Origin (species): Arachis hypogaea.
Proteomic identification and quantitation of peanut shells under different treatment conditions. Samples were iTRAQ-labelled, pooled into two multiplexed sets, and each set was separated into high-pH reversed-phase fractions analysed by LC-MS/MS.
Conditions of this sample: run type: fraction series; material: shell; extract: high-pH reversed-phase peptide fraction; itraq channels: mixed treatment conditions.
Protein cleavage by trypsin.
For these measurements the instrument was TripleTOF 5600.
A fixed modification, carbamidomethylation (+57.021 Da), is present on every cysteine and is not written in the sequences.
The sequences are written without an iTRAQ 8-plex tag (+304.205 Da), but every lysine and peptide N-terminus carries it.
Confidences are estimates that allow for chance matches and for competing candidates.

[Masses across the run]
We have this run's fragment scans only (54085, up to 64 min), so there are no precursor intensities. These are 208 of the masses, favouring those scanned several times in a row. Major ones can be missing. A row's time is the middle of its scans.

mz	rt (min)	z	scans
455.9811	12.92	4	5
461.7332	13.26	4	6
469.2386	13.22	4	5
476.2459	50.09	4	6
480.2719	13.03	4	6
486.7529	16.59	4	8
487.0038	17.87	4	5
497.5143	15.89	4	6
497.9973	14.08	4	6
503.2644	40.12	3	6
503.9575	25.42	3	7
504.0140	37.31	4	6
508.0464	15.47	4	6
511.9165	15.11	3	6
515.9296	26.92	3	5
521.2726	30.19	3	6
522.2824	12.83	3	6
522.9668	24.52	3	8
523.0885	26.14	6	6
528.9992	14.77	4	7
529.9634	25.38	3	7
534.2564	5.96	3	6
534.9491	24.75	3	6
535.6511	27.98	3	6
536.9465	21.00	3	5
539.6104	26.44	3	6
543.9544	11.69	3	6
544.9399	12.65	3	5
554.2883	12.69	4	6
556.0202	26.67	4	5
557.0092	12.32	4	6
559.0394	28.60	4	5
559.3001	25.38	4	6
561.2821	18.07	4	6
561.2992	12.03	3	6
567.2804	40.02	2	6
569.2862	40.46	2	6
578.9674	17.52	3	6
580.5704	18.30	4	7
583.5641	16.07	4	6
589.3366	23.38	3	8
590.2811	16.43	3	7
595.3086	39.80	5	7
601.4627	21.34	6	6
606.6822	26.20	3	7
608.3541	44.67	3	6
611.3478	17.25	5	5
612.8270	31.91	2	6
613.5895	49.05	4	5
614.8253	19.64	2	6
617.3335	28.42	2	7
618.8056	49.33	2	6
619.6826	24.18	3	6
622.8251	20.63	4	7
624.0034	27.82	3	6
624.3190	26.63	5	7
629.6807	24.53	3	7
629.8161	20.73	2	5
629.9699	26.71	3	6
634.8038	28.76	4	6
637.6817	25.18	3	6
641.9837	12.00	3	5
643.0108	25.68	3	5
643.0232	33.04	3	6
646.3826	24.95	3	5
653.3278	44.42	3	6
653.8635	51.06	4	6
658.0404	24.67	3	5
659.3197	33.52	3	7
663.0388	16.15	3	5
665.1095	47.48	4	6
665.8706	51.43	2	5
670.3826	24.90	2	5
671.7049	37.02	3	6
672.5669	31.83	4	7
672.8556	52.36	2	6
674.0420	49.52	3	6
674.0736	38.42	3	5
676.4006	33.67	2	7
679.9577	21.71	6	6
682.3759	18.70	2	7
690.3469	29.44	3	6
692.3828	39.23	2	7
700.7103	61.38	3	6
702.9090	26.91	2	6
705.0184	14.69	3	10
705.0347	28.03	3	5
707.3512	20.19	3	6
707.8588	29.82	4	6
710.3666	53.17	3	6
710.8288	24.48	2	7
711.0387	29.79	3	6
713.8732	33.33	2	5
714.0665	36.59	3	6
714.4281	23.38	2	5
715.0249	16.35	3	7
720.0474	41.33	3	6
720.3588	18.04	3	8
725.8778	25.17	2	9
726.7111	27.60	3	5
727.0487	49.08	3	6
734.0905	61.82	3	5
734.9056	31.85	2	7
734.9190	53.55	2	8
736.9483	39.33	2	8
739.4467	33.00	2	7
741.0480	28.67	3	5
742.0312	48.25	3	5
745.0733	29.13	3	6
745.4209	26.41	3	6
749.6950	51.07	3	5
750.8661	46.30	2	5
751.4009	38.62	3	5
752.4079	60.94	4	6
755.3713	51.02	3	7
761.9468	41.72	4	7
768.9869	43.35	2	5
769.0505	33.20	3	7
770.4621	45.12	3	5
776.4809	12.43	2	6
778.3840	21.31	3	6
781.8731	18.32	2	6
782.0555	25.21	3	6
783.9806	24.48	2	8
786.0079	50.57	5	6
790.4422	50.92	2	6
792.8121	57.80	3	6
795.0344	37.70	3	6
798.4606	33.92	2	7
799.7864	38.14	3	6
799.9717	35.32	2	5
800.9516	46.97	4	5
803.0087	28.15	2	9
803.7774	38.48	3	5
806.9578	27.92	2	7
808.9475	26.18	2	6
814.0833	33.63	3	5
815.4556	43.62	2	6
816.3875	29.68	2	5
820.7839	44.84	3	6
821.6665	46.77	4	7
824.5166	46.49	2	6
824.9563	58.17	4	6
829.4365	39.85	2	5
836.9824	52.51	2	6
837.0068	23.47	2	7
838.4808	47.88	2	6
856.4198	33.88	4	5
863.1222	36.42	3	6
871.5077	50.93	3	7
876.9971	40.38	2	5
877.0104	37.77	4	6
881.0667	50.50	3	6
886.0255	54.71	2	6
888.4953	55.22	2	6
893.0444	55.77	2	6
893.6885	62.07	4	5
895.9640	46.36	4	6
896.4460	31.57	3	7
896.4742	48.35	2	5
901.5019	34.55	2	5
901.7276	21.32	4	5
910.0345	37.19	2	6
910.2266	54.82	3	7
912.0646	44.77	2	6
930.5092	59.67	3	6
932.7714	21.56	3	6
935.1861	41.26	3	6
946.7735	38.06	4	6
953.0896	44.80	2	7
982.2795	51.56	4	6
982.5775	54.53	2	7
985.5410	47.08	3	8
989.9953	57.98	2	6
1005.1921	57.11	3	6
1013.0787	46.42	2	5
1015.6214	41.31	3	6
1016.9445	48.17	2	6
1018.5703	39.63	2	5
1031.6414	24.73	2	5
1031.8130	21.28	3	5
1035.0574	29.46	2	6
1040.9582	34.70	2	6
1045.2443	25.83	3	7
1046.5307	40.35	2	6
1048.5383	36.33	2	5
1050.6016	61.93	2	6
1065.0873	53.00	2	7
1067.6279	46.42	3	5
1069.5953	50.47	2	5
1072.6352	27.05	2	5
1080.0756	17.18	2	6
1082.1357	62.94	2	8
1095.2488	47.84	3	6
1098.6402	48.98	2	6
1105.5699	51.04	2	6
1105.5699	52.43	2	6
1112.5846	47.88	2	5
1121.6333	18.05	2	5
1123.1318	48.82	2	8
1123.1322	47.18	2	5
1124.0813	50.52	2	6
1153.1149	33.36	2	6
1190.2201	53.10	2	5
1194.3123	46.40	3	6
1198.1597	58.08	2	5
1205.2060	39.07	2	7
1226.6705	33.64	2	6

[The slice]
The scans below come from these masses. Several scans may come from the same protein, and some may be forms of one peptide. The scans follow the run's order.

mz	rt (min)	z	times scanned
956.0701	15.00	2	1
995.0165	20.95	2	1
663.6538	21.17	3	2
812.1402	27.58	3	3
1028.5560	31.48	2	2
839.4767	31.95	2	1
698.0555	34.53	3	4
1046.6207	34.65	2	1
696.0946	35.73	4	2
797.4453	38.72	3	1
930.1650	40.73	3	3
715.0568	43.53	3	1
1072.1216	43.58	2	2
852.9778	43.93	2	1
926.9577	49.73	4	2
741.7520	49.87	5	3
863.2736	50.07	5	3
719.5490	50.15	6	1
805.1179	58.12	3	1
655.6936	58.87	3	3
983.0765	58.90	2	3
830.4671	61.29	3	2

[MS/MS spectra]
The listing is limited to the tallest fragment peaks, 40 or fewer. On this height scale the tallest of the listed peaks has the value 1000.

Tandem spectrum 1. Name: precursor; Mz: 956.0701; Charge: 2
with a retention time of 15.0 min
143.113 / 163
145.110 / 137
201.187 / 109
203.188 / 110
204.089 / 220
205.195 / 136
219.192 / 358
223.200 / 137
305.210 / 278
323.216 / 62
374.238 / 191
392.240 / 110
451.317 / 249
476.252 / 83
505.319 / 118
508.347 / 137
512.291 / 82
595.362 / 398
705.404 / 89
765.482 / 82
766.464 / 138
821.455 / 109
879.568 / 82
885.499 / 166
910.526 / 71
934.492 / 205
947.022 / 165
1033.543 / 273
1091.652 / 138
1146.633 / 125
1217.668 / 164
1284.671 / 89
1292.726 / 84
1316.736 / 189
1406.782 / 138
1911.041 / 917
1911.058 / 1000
Interpretation: SINNSNVLAVSGK
Chance of being right: 0.99
Peak annotations: 305.210 is tag ion; 392.240 is b1; 451.317 is y1; 505.319 is b2; 508.347 is y2; 595.362 is y3; 765.482 is y5; 934.492 is b6; 1033.543 is b7; 1091.652 is y8; 1146.633 is b8; 1217.668 is b9; 1292.726 is y10; 1316.736 is b10; 1406.782 is y11

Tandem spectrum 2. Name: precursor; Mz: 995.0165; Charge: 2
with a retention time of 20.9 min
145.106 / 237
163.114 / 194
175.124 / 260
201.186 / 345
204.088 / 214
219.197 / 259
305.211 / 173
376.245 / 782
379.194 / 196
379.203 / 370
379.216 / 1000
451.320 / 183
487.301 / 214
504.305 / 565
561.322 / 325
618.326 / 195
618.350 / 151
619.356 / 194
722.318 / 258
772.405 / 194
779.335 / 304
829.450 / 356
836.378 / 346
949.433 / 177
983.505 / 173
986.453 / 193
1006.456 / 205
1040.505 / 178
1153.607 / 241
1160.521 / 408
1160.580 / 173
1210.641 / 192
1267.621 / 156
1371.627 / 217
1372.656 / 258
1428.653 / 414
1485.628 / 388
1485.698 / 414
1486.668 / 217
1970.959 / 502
Interpretation: AQGGPGGPGGLGGPMDFGR
Chance of being right: 0.99
Peak annotations: 305.211 is tag ion; 376.245 is b1; 379.203 is y3; 504.305 is b2; 561.322 is b3; 618.350 is b4; 722.318 is y6; 772.405 is b6; 779.335 is y7; 829.450 is b7; 836.378 is y8; 949.433 is y9; 983.505 is b9; 1006.456 is y10; 1153.607 is b11; 1160.521 is y12; 1210.641 is b12; 1371.627 is y15; 1428.653 is y16; 1485.698 is y17

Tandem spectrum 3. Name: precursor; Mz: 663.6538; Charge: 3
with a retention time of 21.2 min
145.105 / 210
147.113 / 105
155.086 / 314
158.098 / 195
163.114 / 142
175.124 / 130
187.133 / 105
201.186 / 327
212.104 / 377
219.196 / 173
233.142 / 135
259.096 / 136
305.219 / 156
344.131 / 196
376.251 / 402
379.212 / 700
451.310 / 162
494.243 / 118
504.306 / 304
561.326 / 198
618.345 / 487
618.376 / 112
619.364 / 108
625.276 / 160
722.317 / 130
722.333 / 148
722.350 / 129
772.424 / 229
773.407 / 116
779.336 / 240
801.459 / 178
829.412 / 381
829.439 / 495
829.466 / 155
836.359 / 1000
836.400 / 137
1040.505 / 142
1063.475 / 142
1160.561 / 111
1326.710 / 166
The same neutral mass as scan 2, at another charge and at about the same time. Shared peaks include scan 2's b2, b3, b4, b7, y3, y6, y7 and y8.
Interpretation: AQGGPGGPGGLGGPMDFGR
Chance of being right: 0.99
Peak annotations: 212.104 is int(GGP); 376.251 is b1; 379.212 is y3; 494.243 is y4; 504.306 is b2; 561.326 is b3; 618.345 is b4; 625.276 is y5; 722.333 is y6; 772.424 is b6; 779.336 is y7; 829.439 is b7; 836.359 is y8; 1160.561 is y12

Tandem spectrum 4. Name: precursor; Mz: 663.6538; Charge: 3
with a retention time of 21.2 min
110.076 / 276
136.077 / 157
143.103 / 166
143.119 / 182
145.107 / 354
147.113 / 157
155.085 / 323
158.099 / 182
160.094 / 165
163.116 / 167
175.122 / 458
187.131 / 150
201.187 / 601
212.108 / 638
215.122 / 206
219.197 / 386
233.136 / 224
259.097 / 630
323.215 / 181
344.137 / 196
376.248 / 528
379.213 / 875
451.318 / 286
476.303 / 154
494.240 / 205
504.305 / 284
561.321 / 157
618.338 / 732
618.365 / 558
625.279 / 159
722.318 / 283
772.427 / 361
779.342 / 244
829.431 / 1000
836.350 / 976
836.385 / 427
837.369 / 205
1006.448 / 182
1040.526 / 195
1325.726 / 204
The same precursor as scan 3 and at about the same time. Shared peaks include scan 3's b4, b6, b7, y3, y4, y5, y6 and y7.
Interpretation: AQGGPGGPGGLGGPMDFGR
Chance of being right: 0.99
Peak annotations: 376.248 is b1; 379.213 is y3; 476.303 is a2; 494.240 is y4; 504.305 is b2; 561.321 is b3; 618.338 is b4; 625.279 is y5; 722.318 is y6; 772.427 is b6; 779.342 is y7; 829.431 is b7; 836.385 is y8; 1040.526 is b10

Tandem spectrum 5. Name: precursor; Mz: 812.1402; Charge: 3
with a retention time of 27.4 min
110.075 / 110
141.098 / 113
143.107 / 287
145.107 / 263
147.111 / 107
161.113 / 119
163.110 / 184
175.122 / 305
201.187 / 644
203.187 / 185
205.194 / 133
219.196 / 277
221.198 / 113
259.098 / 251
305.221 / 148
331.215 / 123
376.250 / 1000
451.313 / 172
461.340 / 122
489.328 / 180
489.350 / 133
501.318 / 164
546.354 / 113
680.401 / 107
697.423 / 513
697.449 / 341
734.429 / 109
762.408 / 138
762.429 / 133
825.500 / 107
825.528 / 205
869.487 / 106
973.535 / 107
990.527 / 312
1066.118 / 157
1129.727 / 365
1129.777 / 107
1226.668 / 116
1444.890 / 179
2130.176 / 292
Interpretation: AIGSELDLSDKPVGLGVR
Chance of being right: 0.99
Peak annotations: 175.122 is y1; 331.215 is y3; 376.250 is b1; 461.340 is a2; 489.328 is b2; 501.318 is y5; 546.354 is b3; 680.401 is y7-NH3; 697.423 is y7; 734.429 is a5; 762.429 is b5; 869.487 is b11²⁺; 973.535 is y16²⁺; 990.527 is b7; 1129.727 is y8; 1444.890 is y11

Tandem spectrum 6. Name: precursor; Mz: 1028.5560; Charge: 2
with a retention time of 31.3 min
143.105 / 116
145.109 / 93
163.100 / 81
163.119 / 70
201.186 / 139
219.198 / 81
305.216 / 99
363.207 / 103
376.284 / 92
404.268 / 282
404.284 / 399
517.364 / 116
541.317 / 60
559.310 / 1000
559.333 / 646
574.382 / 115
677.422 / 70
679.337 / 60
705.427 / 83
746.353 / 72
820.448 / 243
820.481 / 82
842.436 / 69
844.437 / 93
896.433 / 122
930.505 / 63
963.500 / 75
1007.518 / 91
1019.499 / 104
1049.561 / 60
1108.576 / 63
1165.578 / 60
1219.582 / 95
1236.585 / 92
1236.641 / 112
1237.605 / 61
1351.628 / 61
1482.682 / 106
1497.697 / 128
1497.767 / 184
Interpretation: VLGMDQTYGLDPVSTR
Chance of being right: 0.99
Peak annotations: 376.284 is a1; 404.284 is b1; 517.364 is b2; 541.317 is y5-H2O; 559.310 is y5; 574.382 is b3; 705.427 is b4; 820.448 is b5; 844.437 is y8; 930.505 is b6-H2O; 1007.518 is y9; 1049.561 is b7; 1108.576 is y10; 1219.582 is y11-NH3; 1236.641 is y11; 1351.628 is y12; 1482.682 is y13; 1497.767 is b11

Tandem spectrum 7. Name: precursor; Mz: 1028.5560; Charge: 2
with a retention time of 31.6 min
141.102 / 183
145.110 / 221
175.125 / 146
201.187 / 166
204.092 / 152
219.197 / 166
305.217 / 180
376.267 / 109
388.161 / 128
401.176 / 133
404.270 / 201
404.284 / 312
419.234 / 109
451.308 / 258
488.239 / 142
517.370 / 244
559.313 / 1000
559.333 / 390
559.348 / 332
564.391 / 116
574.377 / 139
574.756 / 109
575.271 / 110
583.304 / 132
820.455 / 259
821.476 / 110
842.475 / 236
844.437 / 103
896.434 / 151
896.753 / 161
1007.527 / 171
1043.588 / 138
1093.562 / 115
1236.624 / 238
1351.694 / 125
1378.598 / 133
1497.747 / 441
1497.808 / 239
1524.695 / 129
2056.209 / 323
Same precursor as scan 6 and at about the same time. Recurring here: that scan's b2, b3, b5, b11, y5, y8, y9 and y11.
Interpretation: VLGMDQTYGLDPVSTR
Chance of being right: 0.90
Peak annotations: 404.284 is b1; 517.370 is b2; 559.313 is y5; 574.377 is b3; 820.455 is b5; 844.437 is y8; 1007.527 is y9; 1236.624 is y11; 1497.747 is b11

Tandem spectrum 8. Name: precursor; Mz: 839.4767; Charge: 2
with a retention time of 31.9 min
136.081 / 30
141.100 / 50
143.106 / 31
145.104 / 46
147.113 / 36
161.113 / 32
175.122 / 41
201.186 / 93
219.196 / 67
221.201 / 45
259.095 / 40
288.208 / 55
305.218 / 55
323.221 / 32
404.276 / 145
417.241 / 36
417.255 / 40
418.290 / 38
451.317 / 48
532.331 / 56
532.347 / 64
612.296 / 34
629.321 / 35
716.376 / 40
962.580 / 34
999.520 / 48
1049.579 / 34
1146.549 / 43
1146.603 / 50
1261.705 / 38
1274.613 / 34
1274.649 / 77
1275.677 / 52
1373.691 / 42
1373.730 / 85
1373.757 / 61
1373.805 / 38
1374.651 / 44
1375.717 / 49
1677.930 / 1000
Interpretation: VQFGIISPDEIR
Chance of being right: 0.50
Also possible: VQFGILSPDEIR - 0.50
Peak annotations for the first candidate: 175.122 is y1; 288.208 is y2; 404.276 is b1; 417.241 is y3; 532.347 is b2; 612.296 is y5-NH3; 629.321 is y5; 962.580 is b6; 999.520 is y9; 1146.603 is y10; 1261.705 is b9; 1274.649 is y11; 1373.730 is b10-NH3; 1677.930 is precursor

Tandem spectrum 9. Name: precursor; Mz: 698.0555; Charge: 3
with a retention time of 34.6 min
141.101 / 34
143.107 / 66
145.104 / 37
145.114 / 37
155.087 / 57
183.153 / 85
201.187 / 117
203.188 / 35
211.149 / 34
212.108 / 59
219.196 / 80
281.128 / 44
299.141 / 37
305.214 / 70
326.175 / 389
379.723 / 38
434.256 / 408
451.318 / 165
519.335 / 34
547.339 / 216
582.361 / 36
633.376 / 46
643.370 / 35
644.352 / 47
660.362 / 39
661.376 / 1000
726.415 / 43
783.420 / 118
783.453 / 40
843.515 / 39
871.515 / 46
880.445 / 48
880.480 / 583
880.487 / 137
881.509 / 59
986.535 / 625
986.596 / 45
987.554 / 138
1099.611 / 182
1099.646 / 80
Interpretation: ELNPIDIIPGGSMK
Chance of being right: 0.99
Peak annotations: 305.214 is tag ion; 434.256 is b1; 451.318 is y1; 519.335 is a2; 547.339 is b2; 582.361 is y2; 633.376 is a3; 643.370 is b3-H2O; 644.352 is b3-NH3; 661.376 is b3; 726.415 is y4; 783.420 is y5; 871.515 is b5; 880.487 is y6; 986.535 is b6; 1099.646 is b7

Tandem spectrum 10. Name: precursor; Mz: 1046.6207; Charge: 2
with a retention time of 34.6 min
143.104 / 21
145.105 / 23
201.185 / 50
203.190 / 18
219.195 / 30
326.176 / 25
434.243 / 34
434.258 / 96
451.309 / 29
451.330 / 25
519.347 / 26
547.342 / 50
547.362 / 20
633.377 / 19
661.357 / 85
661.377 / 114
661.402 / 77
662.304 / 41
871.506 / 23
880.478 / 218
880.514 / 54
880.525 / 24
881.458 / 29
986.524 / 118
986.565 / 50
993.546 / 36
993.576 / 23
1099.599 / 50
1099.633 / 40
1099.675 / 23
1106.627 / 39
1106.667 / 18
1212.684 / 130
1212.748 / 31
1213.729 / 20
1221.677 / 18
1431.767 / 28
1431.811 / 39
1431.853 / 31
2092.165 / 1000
Same neutral mass as scan 9, in a different charge state and at about the same time. The peaks in common include scan 9's b1, b2, b3, b5, b7 and y6.
Interpretation: ELNPIDIIPGGSMK
Chance of being right: 0.99
Peak annotations: 434.258 is b1; 519.347 is a2; 547.342 is b2; 633.377 is a3; 661.377 is b3; 871.506 is b5; 880.478 is y6; 986.565 is b6; 993.576 is y7; 1099.633 is b7; 1106.667 is y8; 1221.677 is y9; 1431.811 is y11

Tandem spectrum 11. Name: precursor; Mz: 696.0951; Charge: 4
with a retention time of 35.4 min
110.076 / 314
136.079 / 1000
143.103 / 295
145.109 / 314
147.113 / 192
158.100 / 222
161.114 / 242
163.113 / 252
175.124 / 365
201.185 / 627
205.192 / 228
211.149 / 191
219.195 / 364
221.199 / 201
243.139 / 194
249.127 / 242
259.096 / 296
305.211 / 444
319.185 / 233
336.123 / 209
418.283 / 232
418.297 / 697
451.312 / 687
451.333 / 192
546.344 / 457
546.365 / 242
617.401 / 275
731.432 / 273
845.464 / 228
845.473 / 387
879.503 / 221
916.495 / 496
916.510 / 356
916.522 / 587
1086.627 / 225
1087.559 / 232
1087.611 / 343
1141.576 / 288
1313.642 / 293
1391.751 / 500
Interpretation: LQANNAIEFYGDFDGSFHK
Chance of being right: 0.99
Peak annotations: 305.211 is tag ion; 418.297 is b1; 451.312 is y1; 546.365 is b2; 617.401 is b3; 731.432 is b4; 845.473 is b5; 879.503 is y5; 916.510 is b6; 1141.576 is y7; 1313.642 is y9

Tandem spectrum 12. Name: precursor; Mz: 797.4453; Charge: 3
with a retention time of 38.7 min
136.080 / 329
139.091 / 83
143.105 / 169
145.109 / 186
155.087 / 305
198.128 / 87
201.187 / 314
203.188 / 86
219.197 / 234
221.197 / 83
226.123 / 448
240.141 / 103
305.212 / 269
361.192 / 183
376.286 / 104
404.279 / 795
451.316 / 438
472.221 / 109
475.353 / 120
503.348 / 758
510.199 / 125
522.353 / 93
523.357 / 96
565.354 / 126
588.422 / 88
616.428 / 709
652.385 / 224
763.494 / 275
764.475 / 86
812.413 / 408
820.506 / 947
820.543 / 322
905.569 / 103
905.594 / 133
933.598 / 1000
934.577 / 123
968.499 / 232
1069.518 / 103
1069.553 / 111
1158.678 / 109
Interpretation: VVIFGLPGAYTGVCSNK
Chance of being right: 0.99
Peak annotations: 305.212 is tag ion; 376.286 is a1; 404.279 is b1; 451.316 is y1; 475.353 is a2; 503.348 is b2; 565.354 is y2; 588.422 is a3; 616.428 is b3; 652.385 is y3; 763.494 is b4; 812.413 is y4; 820.506 is b5; 933.598 is b6; 968.499 is y6; 1069.553 is y7

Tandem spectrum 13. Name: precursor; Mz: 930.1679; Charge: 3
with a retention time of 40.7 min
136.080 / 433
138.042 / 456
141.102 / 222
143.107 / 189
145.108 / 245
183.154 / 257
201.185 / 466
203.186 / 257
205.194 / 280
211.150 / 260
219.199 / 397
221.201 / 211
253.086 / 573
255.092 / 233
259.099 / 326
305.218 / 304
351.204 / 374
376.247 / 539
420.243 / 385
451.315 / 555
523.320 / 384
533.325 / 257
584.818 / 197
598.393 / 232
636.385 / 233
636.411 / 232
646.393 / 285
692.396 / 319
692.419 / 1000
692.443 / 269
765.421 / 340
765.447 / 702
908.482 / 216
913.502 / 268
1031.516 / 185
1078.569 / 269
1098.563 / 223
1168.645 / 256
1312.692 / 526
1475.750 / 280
Interpretation: DILFDTSPDPSNPSTSLVFK
Chance of being right: 0.90
Peak annotations: 420.243 is b1; 451.315 is y1; 533.325 is b2; 598.393 is y2; 692.396 is y10²⁺; 1078.569 is b7-H2O

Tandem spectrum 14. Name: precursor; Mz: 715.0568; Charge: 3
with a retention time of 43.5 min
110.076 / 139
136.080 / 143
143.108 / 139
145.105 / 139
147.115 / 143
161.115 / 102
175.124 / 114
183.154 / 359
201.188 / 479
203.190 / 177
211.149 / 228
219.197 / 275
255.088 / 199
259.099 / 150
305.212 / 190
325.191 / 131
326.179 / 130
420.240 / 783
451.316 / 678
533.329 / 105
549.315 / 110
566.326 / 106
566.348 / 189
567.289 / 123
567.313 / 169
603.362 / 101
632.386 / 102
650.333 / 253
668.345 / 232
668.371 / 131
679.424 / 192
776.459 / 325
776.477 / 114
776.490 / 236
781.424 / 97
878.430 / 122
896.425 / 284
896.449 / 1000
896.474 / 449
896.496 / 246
Interpretation: DFTLDPINFPLDK
Chance of being right: 0.99
Peak annotations: 305.212 is tag ion; 420.240 is b1; 451.316 is y1; 549.315 is y2-NH3; 566.348 is y2; 567.313 is b2; 650.333 is b3-H2O; 668.345 is b3; 679.424 is y3; 776.477 is y4; 781.424 is b4; 896.474 is b5

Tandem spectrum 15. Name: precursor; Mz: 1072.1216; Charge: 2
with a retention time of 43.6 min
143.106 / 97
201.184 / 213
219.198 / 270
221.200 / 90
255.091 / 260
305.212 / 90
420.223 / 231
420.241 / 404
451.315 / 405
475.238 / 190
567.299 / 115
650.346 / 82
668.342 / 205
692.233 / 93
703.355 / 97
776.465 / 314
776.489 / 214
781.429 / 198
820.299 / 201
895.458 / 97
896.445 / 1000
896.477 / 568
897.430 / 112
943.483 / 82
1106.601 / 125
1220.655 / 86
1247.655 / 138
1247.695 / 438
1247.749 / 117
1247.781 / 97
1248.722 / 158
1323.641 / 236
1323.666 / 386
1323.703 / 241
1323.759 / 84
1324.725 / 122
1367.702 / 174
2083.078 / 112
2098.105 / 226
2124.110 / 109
Same neutral mass as scan 14, in a different charge state and at about the same time. Shared peaks include that scan's b1, b2, b4, b5, y1 and y4.
Interpretation: DFTLDPINFPLDK
Chance of being right: 0.99
Peak annotations: 305.212 is tag ion; 420.241 is b1; 451.315 is y1; 567.299 is b2; 650.346 is b3-H2O; 776.489 is y4; 781.429 is b4; 896.477 is b5; 1106.601 is b7; 1220.655 is b8; 1247.749 is y8; 1367.702 is b9

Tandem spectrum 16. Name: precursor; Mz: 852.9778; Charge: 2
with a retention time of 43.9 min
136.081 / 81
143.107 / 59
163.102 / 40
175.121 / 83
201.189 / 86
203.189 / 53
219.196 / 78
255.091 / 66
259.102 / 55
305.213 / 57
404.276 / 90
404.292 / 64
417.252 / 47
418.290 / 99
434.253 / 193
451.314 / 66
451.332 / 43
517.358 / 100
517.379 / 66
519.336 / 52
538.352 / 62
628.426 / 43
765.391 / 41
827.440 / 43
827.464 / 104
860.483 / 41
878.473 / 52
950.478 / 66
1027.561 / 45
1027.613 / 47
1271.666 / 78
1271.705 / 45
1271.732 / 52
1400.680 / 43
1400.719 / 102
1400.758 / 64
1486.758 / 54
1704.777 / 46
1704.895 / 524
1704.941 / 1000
Interpretation: ELMSLPLAELER
Chance of being right: 0.80
Peak annotations: 175.121 is y1; 305.213 is tag ion; 417.252 is y3; 434.253 is b1; 519.336 is a2; 827.464 is y7; 860.483 is b5-H2O; 1027.561 is y9; 1271.705 is y11

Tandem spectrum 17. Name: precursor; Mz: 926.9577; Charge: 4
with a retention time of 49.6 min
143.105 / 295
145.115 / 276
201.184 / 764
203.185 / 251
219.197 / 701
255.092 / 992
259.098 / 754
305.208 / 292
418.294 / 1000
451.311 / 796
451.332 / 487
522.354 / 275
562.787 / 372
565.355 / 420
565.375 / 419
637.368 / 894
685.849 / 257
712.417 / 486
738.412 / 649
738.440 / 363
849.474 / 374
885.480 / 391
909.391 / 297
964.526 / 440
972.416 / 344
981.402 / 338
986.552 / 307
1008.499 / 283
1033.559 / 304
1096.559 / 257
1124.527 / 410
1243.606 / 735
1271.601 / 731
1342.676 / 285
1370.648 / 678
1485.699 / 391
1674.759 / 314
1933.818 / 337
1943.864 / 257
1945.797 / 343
Interpretation: LFFHDCFVN(deam)GCDGSILLDDTSTFTGEK
Chance of being right: 0.75
Also possible: LFFHDCFVNGCDGSILLDDTSTFTGEK picked at isotope +1 - 0.15
Peak annotations for the first candidate: 418.294 is b1; 451.311 is y1; 562.787 is b6²⁺; 565.375 is b2; 685.849 is b8²⁺; 738.440 is y4; 909.391 is b12²⁺; 964.526 is b5; 972.416 is b14-H2O²⁺; 986.552 is y6; 1271.601 is b7; 1485.699 is b9; 1943.864 is b14-H2O

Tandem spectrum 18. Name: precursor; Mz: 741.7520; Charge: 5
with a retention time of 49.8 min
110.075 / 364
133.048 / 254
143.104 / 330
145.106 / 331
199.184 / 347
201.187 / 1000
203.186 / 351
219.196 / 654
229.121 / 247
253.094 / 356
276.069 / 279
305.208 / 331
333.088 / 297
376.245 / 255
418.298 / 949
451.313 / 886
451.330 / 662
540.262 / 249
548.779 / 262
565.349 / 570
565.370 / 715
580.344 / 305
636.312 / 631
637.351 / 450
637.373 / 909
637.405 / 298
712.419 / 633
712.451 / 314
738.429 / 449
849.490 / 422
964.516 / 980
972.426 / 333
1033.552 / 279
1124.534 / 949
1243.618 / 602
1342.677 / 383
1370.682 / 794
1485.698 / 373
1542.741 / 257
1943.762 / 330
Interpretation: LFFHDCFVN(deam)GCDGSILLDDTSTFTGEK
Chance of being right: 0.70
Also possible: LFFHDCFVNGCDGSILLDDTSTFTGEK picked at isotope +1 - 0.10
Peak annotations for the first candidate: 253.094 is int(HD); 333.088 is int(N(deam)GC); 418.298 is b1; 451.313 is y1; 565.370 is b2; 636.312 is b7²⁺; 637.373 is y3; 738.429 is y4; 849.490 is b4; 964.516 is b5; 972.426 is b14-H2O²⁺; 1124.534 is b6; 1370.682 is b8; 1485.698 is b9; 1542.741 is b10

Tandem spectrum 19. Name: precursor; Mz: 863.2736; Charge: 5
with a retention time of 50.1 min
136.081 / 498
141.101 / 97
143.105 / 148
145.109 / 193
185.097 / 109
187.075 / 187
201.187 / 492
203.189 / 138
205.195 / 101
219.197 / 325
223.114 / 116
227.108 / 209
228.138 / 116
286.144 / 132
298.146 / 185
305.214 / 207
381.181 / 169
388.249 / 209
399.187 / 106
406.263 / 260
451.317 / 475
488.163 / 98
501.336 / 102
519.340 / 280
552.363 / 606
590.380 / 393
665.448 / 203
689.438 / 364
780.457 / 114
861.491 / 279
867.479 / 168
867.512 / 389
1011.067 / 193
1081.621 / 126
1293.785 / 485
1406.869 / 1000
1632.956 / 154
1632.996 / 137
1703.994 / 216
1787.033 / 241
Interpretation: TIAVGDKLPEATFSYLDDAGEVQTTTISDLTK
Chance of being right: 0.90
Peak annotations: 399.187 is int(PEAT); 406.263 is b1; 451.317 is y1; 501.336 is b2-H2O; 519.340 is b2; 552.363 is y2; 590.380 is b3; 665.448 is y3; 689.438 is b4; 780.457 is y4; 861.491 is b6; 867.512 is y5; 1011.067 is b14-H2O²⁺; 1081.621 is y7; 1293.785 is b7; 1406.869 is b8; 1632.996 is b10; 1703.994 is b11; 1787.033 is b12-H2O

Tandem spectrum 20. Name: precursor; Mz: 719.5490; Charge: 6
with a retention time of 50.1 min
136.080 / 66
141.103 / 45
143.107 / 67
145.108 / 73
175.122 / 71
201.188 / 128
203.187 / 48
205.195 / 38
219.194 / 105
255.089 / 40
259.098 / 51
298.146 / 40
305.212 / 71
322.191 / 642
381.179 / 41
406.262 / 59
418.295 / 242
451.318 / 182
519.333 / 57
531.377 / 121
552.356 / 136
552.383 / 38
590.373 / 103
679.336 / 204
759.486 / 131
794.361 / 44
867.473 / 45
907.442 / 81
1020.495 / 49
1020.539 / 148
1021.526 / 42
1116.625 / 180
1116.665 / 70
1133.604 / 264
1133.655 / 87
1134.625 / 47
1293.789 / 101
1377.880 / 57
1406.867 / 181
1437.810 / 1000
The same neutral mass as scan 19, in a different charge state and at about the same time. Recurring here: scan 19's b1, b2, b3, b7, b8, y1 and y2.
Interpretation: TIAVGDKLPEATFSYLDDAGEVQTTTISDLTK
Chance of being right: 0.60
Peak annotations: 305.212 is tag ion; 406.262 is b1; 451.318 is y1; 519.333 is b2; 552.356 is y2; 590.373 is b3; 1293.789 is b7; 1406.867 is b8

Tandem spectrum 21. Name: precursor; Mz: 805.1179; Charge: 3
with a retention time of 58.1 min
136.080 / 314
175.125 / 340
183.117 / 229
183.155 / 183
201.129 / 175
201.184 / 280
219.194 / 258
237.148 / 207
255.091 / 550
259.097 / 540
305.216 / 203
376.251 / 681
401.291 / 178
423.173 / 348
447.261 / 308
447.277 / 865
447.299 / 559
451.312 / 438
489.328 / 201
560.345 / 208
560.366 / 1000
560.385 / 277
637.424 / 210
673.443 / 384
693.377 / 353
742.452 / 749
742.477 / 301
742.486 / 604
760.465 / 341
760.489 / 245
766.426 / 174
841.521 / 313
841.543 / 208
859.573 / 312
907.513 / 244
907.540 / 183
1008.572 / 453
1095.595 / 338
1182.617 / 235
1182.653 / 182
Interpretation: AAILSVLGDSSSTTLYEIIR
Chance of being right: 0.99
Peak annotations: 305.216 is tag ion; 376.251 is b1; 401.291 is y3; 560.366 is b3; 673.443 is b4; 742.477 is b5-H2O; 760.489 is b5; 841.543 is b6-H2O; 859.573 is b6; 907.513 is y7; 1008.572 is y8; 1095.595 is y9; 1182.653 is y10

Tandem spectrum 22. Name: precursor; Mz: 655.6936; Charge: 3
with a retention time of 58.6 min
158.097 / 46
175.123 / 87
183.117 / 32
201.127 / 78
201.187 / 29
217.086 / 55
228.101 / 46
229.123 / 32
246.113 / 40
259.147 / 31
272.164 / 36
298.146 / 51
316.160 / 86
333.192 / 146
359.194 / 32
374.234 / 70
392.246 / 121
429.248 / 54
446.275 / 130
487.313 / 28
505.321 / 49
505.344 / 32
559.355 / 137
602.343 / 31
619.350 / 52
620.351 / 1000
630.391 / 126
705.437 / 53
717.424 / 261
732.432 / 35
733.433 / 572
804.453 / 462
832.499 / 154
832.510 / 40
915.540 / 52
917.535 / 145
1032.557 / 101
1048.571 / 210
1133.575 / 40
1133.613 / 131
Interpretation: SLDLVTDLSSALLGTR
Chance of being right: 0.99
Peak annotations: 316.160 is y3-NH3; 333.192 is y3; 392.246 is b1; 429.248 is y4-NH3; 446.275 is y4; 487.313 is b2-H2O; 505.321 is b2; 559.355 is y5; 602.343 is b3-H2O; 620.351 is b3; 630.391 is y6; 705.437 is a4; 717.424 is y7; 733.433 is b4; 804.453 is y8; 832.510 is b5; 915.540 is b6-H2O; 917.535 is y9; 1032.557 is y10; 1048.571 is b7; 1133.613 is y11

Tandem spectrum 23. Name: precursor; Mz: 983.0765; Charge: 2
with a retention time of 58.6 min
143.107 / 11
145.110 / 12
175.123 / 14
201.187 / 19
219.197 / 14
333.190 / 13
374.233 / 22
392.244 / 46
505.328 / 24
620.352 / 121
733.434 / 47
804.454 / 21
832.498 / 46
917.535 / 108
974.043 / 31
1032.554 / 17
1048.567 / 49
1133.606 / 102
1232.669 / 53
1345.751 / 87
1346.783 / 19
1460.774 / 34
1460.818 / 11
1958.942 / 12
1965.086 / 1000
The same neutral mass as scan 22, in a different charge state and at about the same time. The peaks in common include that scan's b4, b5, b7, y3, y8, y9, y10 and y11.
Interpretation: SLDLVTDLSSALLGTR
Chance of being right: 0.99
Peak annotations: 333.190 is y3; 392.244 is b1; 505.328 is b2; 620.352 is b3; 733.434 is b4; 804.454 is y8; 832.498 is b5; 917.535 is y9; 974.043 is precursor-H2O²⁺; 1032.554 is y10; 1048.567 is b7; 1133.606 is y11; 1232.669 is y12; 1345.751 is y13; 1460.774 is y14

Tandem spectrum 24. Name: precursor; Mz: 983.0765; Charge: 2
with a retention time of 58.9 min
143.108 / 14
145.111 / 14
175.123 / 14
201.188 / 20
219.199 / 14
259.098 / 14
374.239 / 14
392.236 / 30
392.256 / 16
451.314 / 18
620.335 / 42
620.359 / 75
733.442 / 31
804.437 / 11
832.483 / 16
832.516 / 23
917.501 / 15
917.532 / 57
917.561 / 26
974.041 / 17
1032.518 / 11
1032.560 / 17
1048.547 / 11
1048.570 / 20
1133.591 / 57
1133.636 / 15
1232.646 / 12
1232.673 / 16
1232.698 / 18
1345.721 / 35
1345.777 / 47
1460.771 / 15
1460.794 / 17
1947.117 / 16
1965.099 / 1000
Same precursor as scan 23 and at about the same time. Recurring here: scan 23's b4, b5, b7, y9, y10, y12, y13 and y14.
Interpretation: SLDLVTDLSSALLGTR
Chance of being right: 0.90
Peak annotations: 620.359 is b3; 733.442 is b4; 832.516 is b5; 917.532 is y9; 974.041 is precursor-H2O²⁺; 1032.560 is y10; 1048.570 is b7; 1133.636 is y11; 1232.673 is y12; 1345.777 is y13; 1460.794 is y14

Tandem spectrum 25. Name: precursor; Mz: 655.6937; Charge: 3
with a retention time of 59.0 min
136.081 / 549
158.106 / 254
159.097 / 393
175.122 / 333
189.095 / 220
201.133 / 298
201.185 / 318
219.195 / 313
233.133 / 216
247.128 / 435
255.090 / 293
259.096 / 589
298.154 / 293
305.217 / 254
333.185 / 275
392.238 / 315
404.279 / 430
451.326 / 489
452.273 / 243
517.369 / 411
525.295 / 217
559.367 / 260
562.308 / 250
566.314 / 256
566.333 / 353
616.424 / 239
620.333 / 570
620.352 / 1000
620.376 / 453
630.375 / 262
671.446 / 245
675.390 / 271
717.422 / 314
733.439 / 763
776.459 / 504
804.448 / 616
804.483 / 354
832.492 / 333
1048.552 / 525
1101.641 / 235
The same precursor as scan 22 and at about the same time. Recurring here: scan 22's b1, b3, b4, b5, y3, y5, y7 and y8.
Interpretation: SLDLVTDLSSALLGTR
Chance of being right: 0.99
Peak annotations: 175.122 is y1; 333.185 is y3; 392.238 is b1; 525.295 is y15³⁺; 559.367 is y5; 620.352 is b3; 717.422 is y7; 733.439 is b4; 804.448 is y8; 832.492 is b5

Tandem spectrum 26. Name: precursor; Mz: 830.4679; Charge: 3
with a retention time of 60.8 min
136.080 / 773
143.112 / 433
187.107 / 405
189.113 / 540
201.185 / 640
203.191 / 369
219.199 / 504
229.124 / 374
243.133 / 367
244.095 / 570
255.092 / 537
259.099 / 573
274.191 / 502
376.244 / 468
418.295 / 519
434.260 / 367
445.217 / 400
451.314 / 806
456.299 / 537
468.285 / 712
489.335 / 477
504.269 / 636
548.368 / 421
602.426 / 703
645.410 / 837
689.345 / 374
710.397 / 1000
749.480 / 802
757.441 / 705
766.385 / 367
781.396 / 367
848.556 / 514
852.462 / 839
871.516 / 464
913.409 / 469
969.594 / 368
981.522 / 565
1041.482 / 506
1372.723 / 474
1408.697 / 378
Interpretation: ALLFVDNSGADIVLGMLPLAR
Chance of being right: 0.90
Peak annotations: 244.095 is int(GAD); 376.244 is b1; 456.299 is y4; 489.335 is b2; 602.426 is b3; 749.480 is b4; 757.441 is y7; 848.556 is b5; 969.594 is y9

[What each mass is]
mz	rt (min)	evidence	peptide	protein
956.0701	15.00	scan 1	SINNSNVLAVSGK	Cupin type-2 domain-containing protein (A0A445CNY5)
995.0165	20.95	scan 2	AQGGPGGPGGLGGPMDFGR	Uncharacterized protein (A0A444YG83)
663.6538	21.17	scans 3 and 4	AQGGPGGPGGLGGPMDFGR	Uncharacterized protein (A0A444YG83)
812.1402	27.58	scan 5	AIGSELDLSDKPVGLGVR	Glutaredoxin-dependent peroxiredoxin (A0A444Y8S7)
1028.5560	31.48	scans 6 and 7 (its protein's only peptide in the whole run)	VLGMDQTYGLDPVSTR	RRM domain-containing protein (A0A445A9D8) (rests on one peptide)
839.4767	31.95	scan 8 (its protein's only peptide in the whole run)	VQFGIISPDEIR (I or L uncertain)	DNA-directed RNA polymerase subunit (A0A444WUU3) (rests on one peptide)
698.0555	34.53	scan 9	ELNPIDIIPGGSMK	Cupin type-2 domain-containing protein (A0A445CNY5)
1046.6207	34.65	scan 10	ELNPIDIIPGGSMK	Cupin type-2 domain-containing protein (A0A445CNY5)
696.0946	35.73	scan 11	LQANNAIEFYGDFDGSFHK	Glutaredoxin-dependent peroxiredoxin (A0A444ZCL3)
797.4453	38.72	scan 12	VVIFGLPGAYTGVCSNK	Glutaredoxin-dependent peroxiredoxin (A0A444ZCL3)
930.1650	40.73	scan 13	DILFDTSPDPSNPSTSLVFK	a variant or close relative of alpha-glucosidase (A0A444WNW7)
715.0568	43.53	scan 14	DFTLDPINFPLDK	alpha-glucosidase (A0A444WNW7)
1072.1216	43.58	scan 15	DFTLDPINFPLDK	alpha-glucosidase (A0A444WNW7)
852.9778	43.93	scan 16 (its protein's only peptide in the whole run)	ELMSLPLAELER (uncertain)	Protein RRC1 (A0A445EUU0), if the peptide is right (rests on one peptide)
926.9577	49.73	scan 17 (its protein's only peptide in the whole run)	LFFHDCFVN(deam)GCDGSILLDDTSTFTGEK (uncertain)	Peroxidase (A0A445BYE3) (rests on one peptide)
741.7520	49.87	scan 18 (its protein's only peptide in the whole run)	LFFHDCFVN(deam)GCDGSILLDDTSTFTGEK (uncertain)	Peroxidase (A0A445BYE3), if the peptide is right (rests on one peptide)
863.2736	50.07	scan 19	TIAVGDKLPEATFSYLDDAGEVQTTTISDLTK	Glutaredoxin-dependent peroxiredoxin (A0A444Y8S7)
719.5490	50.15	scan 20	TIAVGDKLPEATFSYLDDAGEVQTTTISDLTK (uncertain)	Glutaredoxin-dependent peroxiredoxin (A0A444Y8S7), if the peptide is right
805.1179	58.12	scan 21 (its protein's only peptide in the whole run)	AAILSVLGDSSSTTLYEIIR	DRBM domain-containing protein (A0A444ZVY1) (rests on one peptide)
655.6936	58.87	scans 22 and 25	SLDLVTDLSSALLGTR	Glutaredoxin-dependent peroxiredoxin (A0A444ZCL3)
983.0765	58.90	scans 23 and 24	SLDLVTDLSSALLGTR	Glutaredoxin-dependent peroxiredoxin (A0A444ZCL3)
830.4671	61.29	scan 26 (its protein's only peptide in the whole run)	ALLFVDNSGADIVLGMLPLAR	Pantothenate kinase 2 (A0A444X7N7) (rests on one peptide)

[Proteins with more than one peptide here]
- Scans 1, 9 and 10: 2 peptides of Cupin type-2 domain-containing protein (Ahy_A06g027487, A0A445CNY5). These scans cover residues 109-121 and 190-203 of its 306 residues.
- Scans 5 and 19: 2 peptides of Glutaredoxin-dependent peroxiredoxin (Ahy_B08g094400, A0A444Y8S7). These scans cover residues 70-101 and 178-195 of its 231 residues. Scan 20 may belong here too.
- Scans 11, 12, 22, 23, 24 and 25: 3 peptides of Glutaredoxin-dependent peroxiredoxin (Ahy_B04g069410, A0A444ZCL3). These scans cover residues 106-122 and 160-194 of its 231 residues.
- Scans 13, 14 and 15: 2 peptides of alpha-glucosidase (Ahy_Scaffold6g107914, A0A444WNW7) or of its close relatives.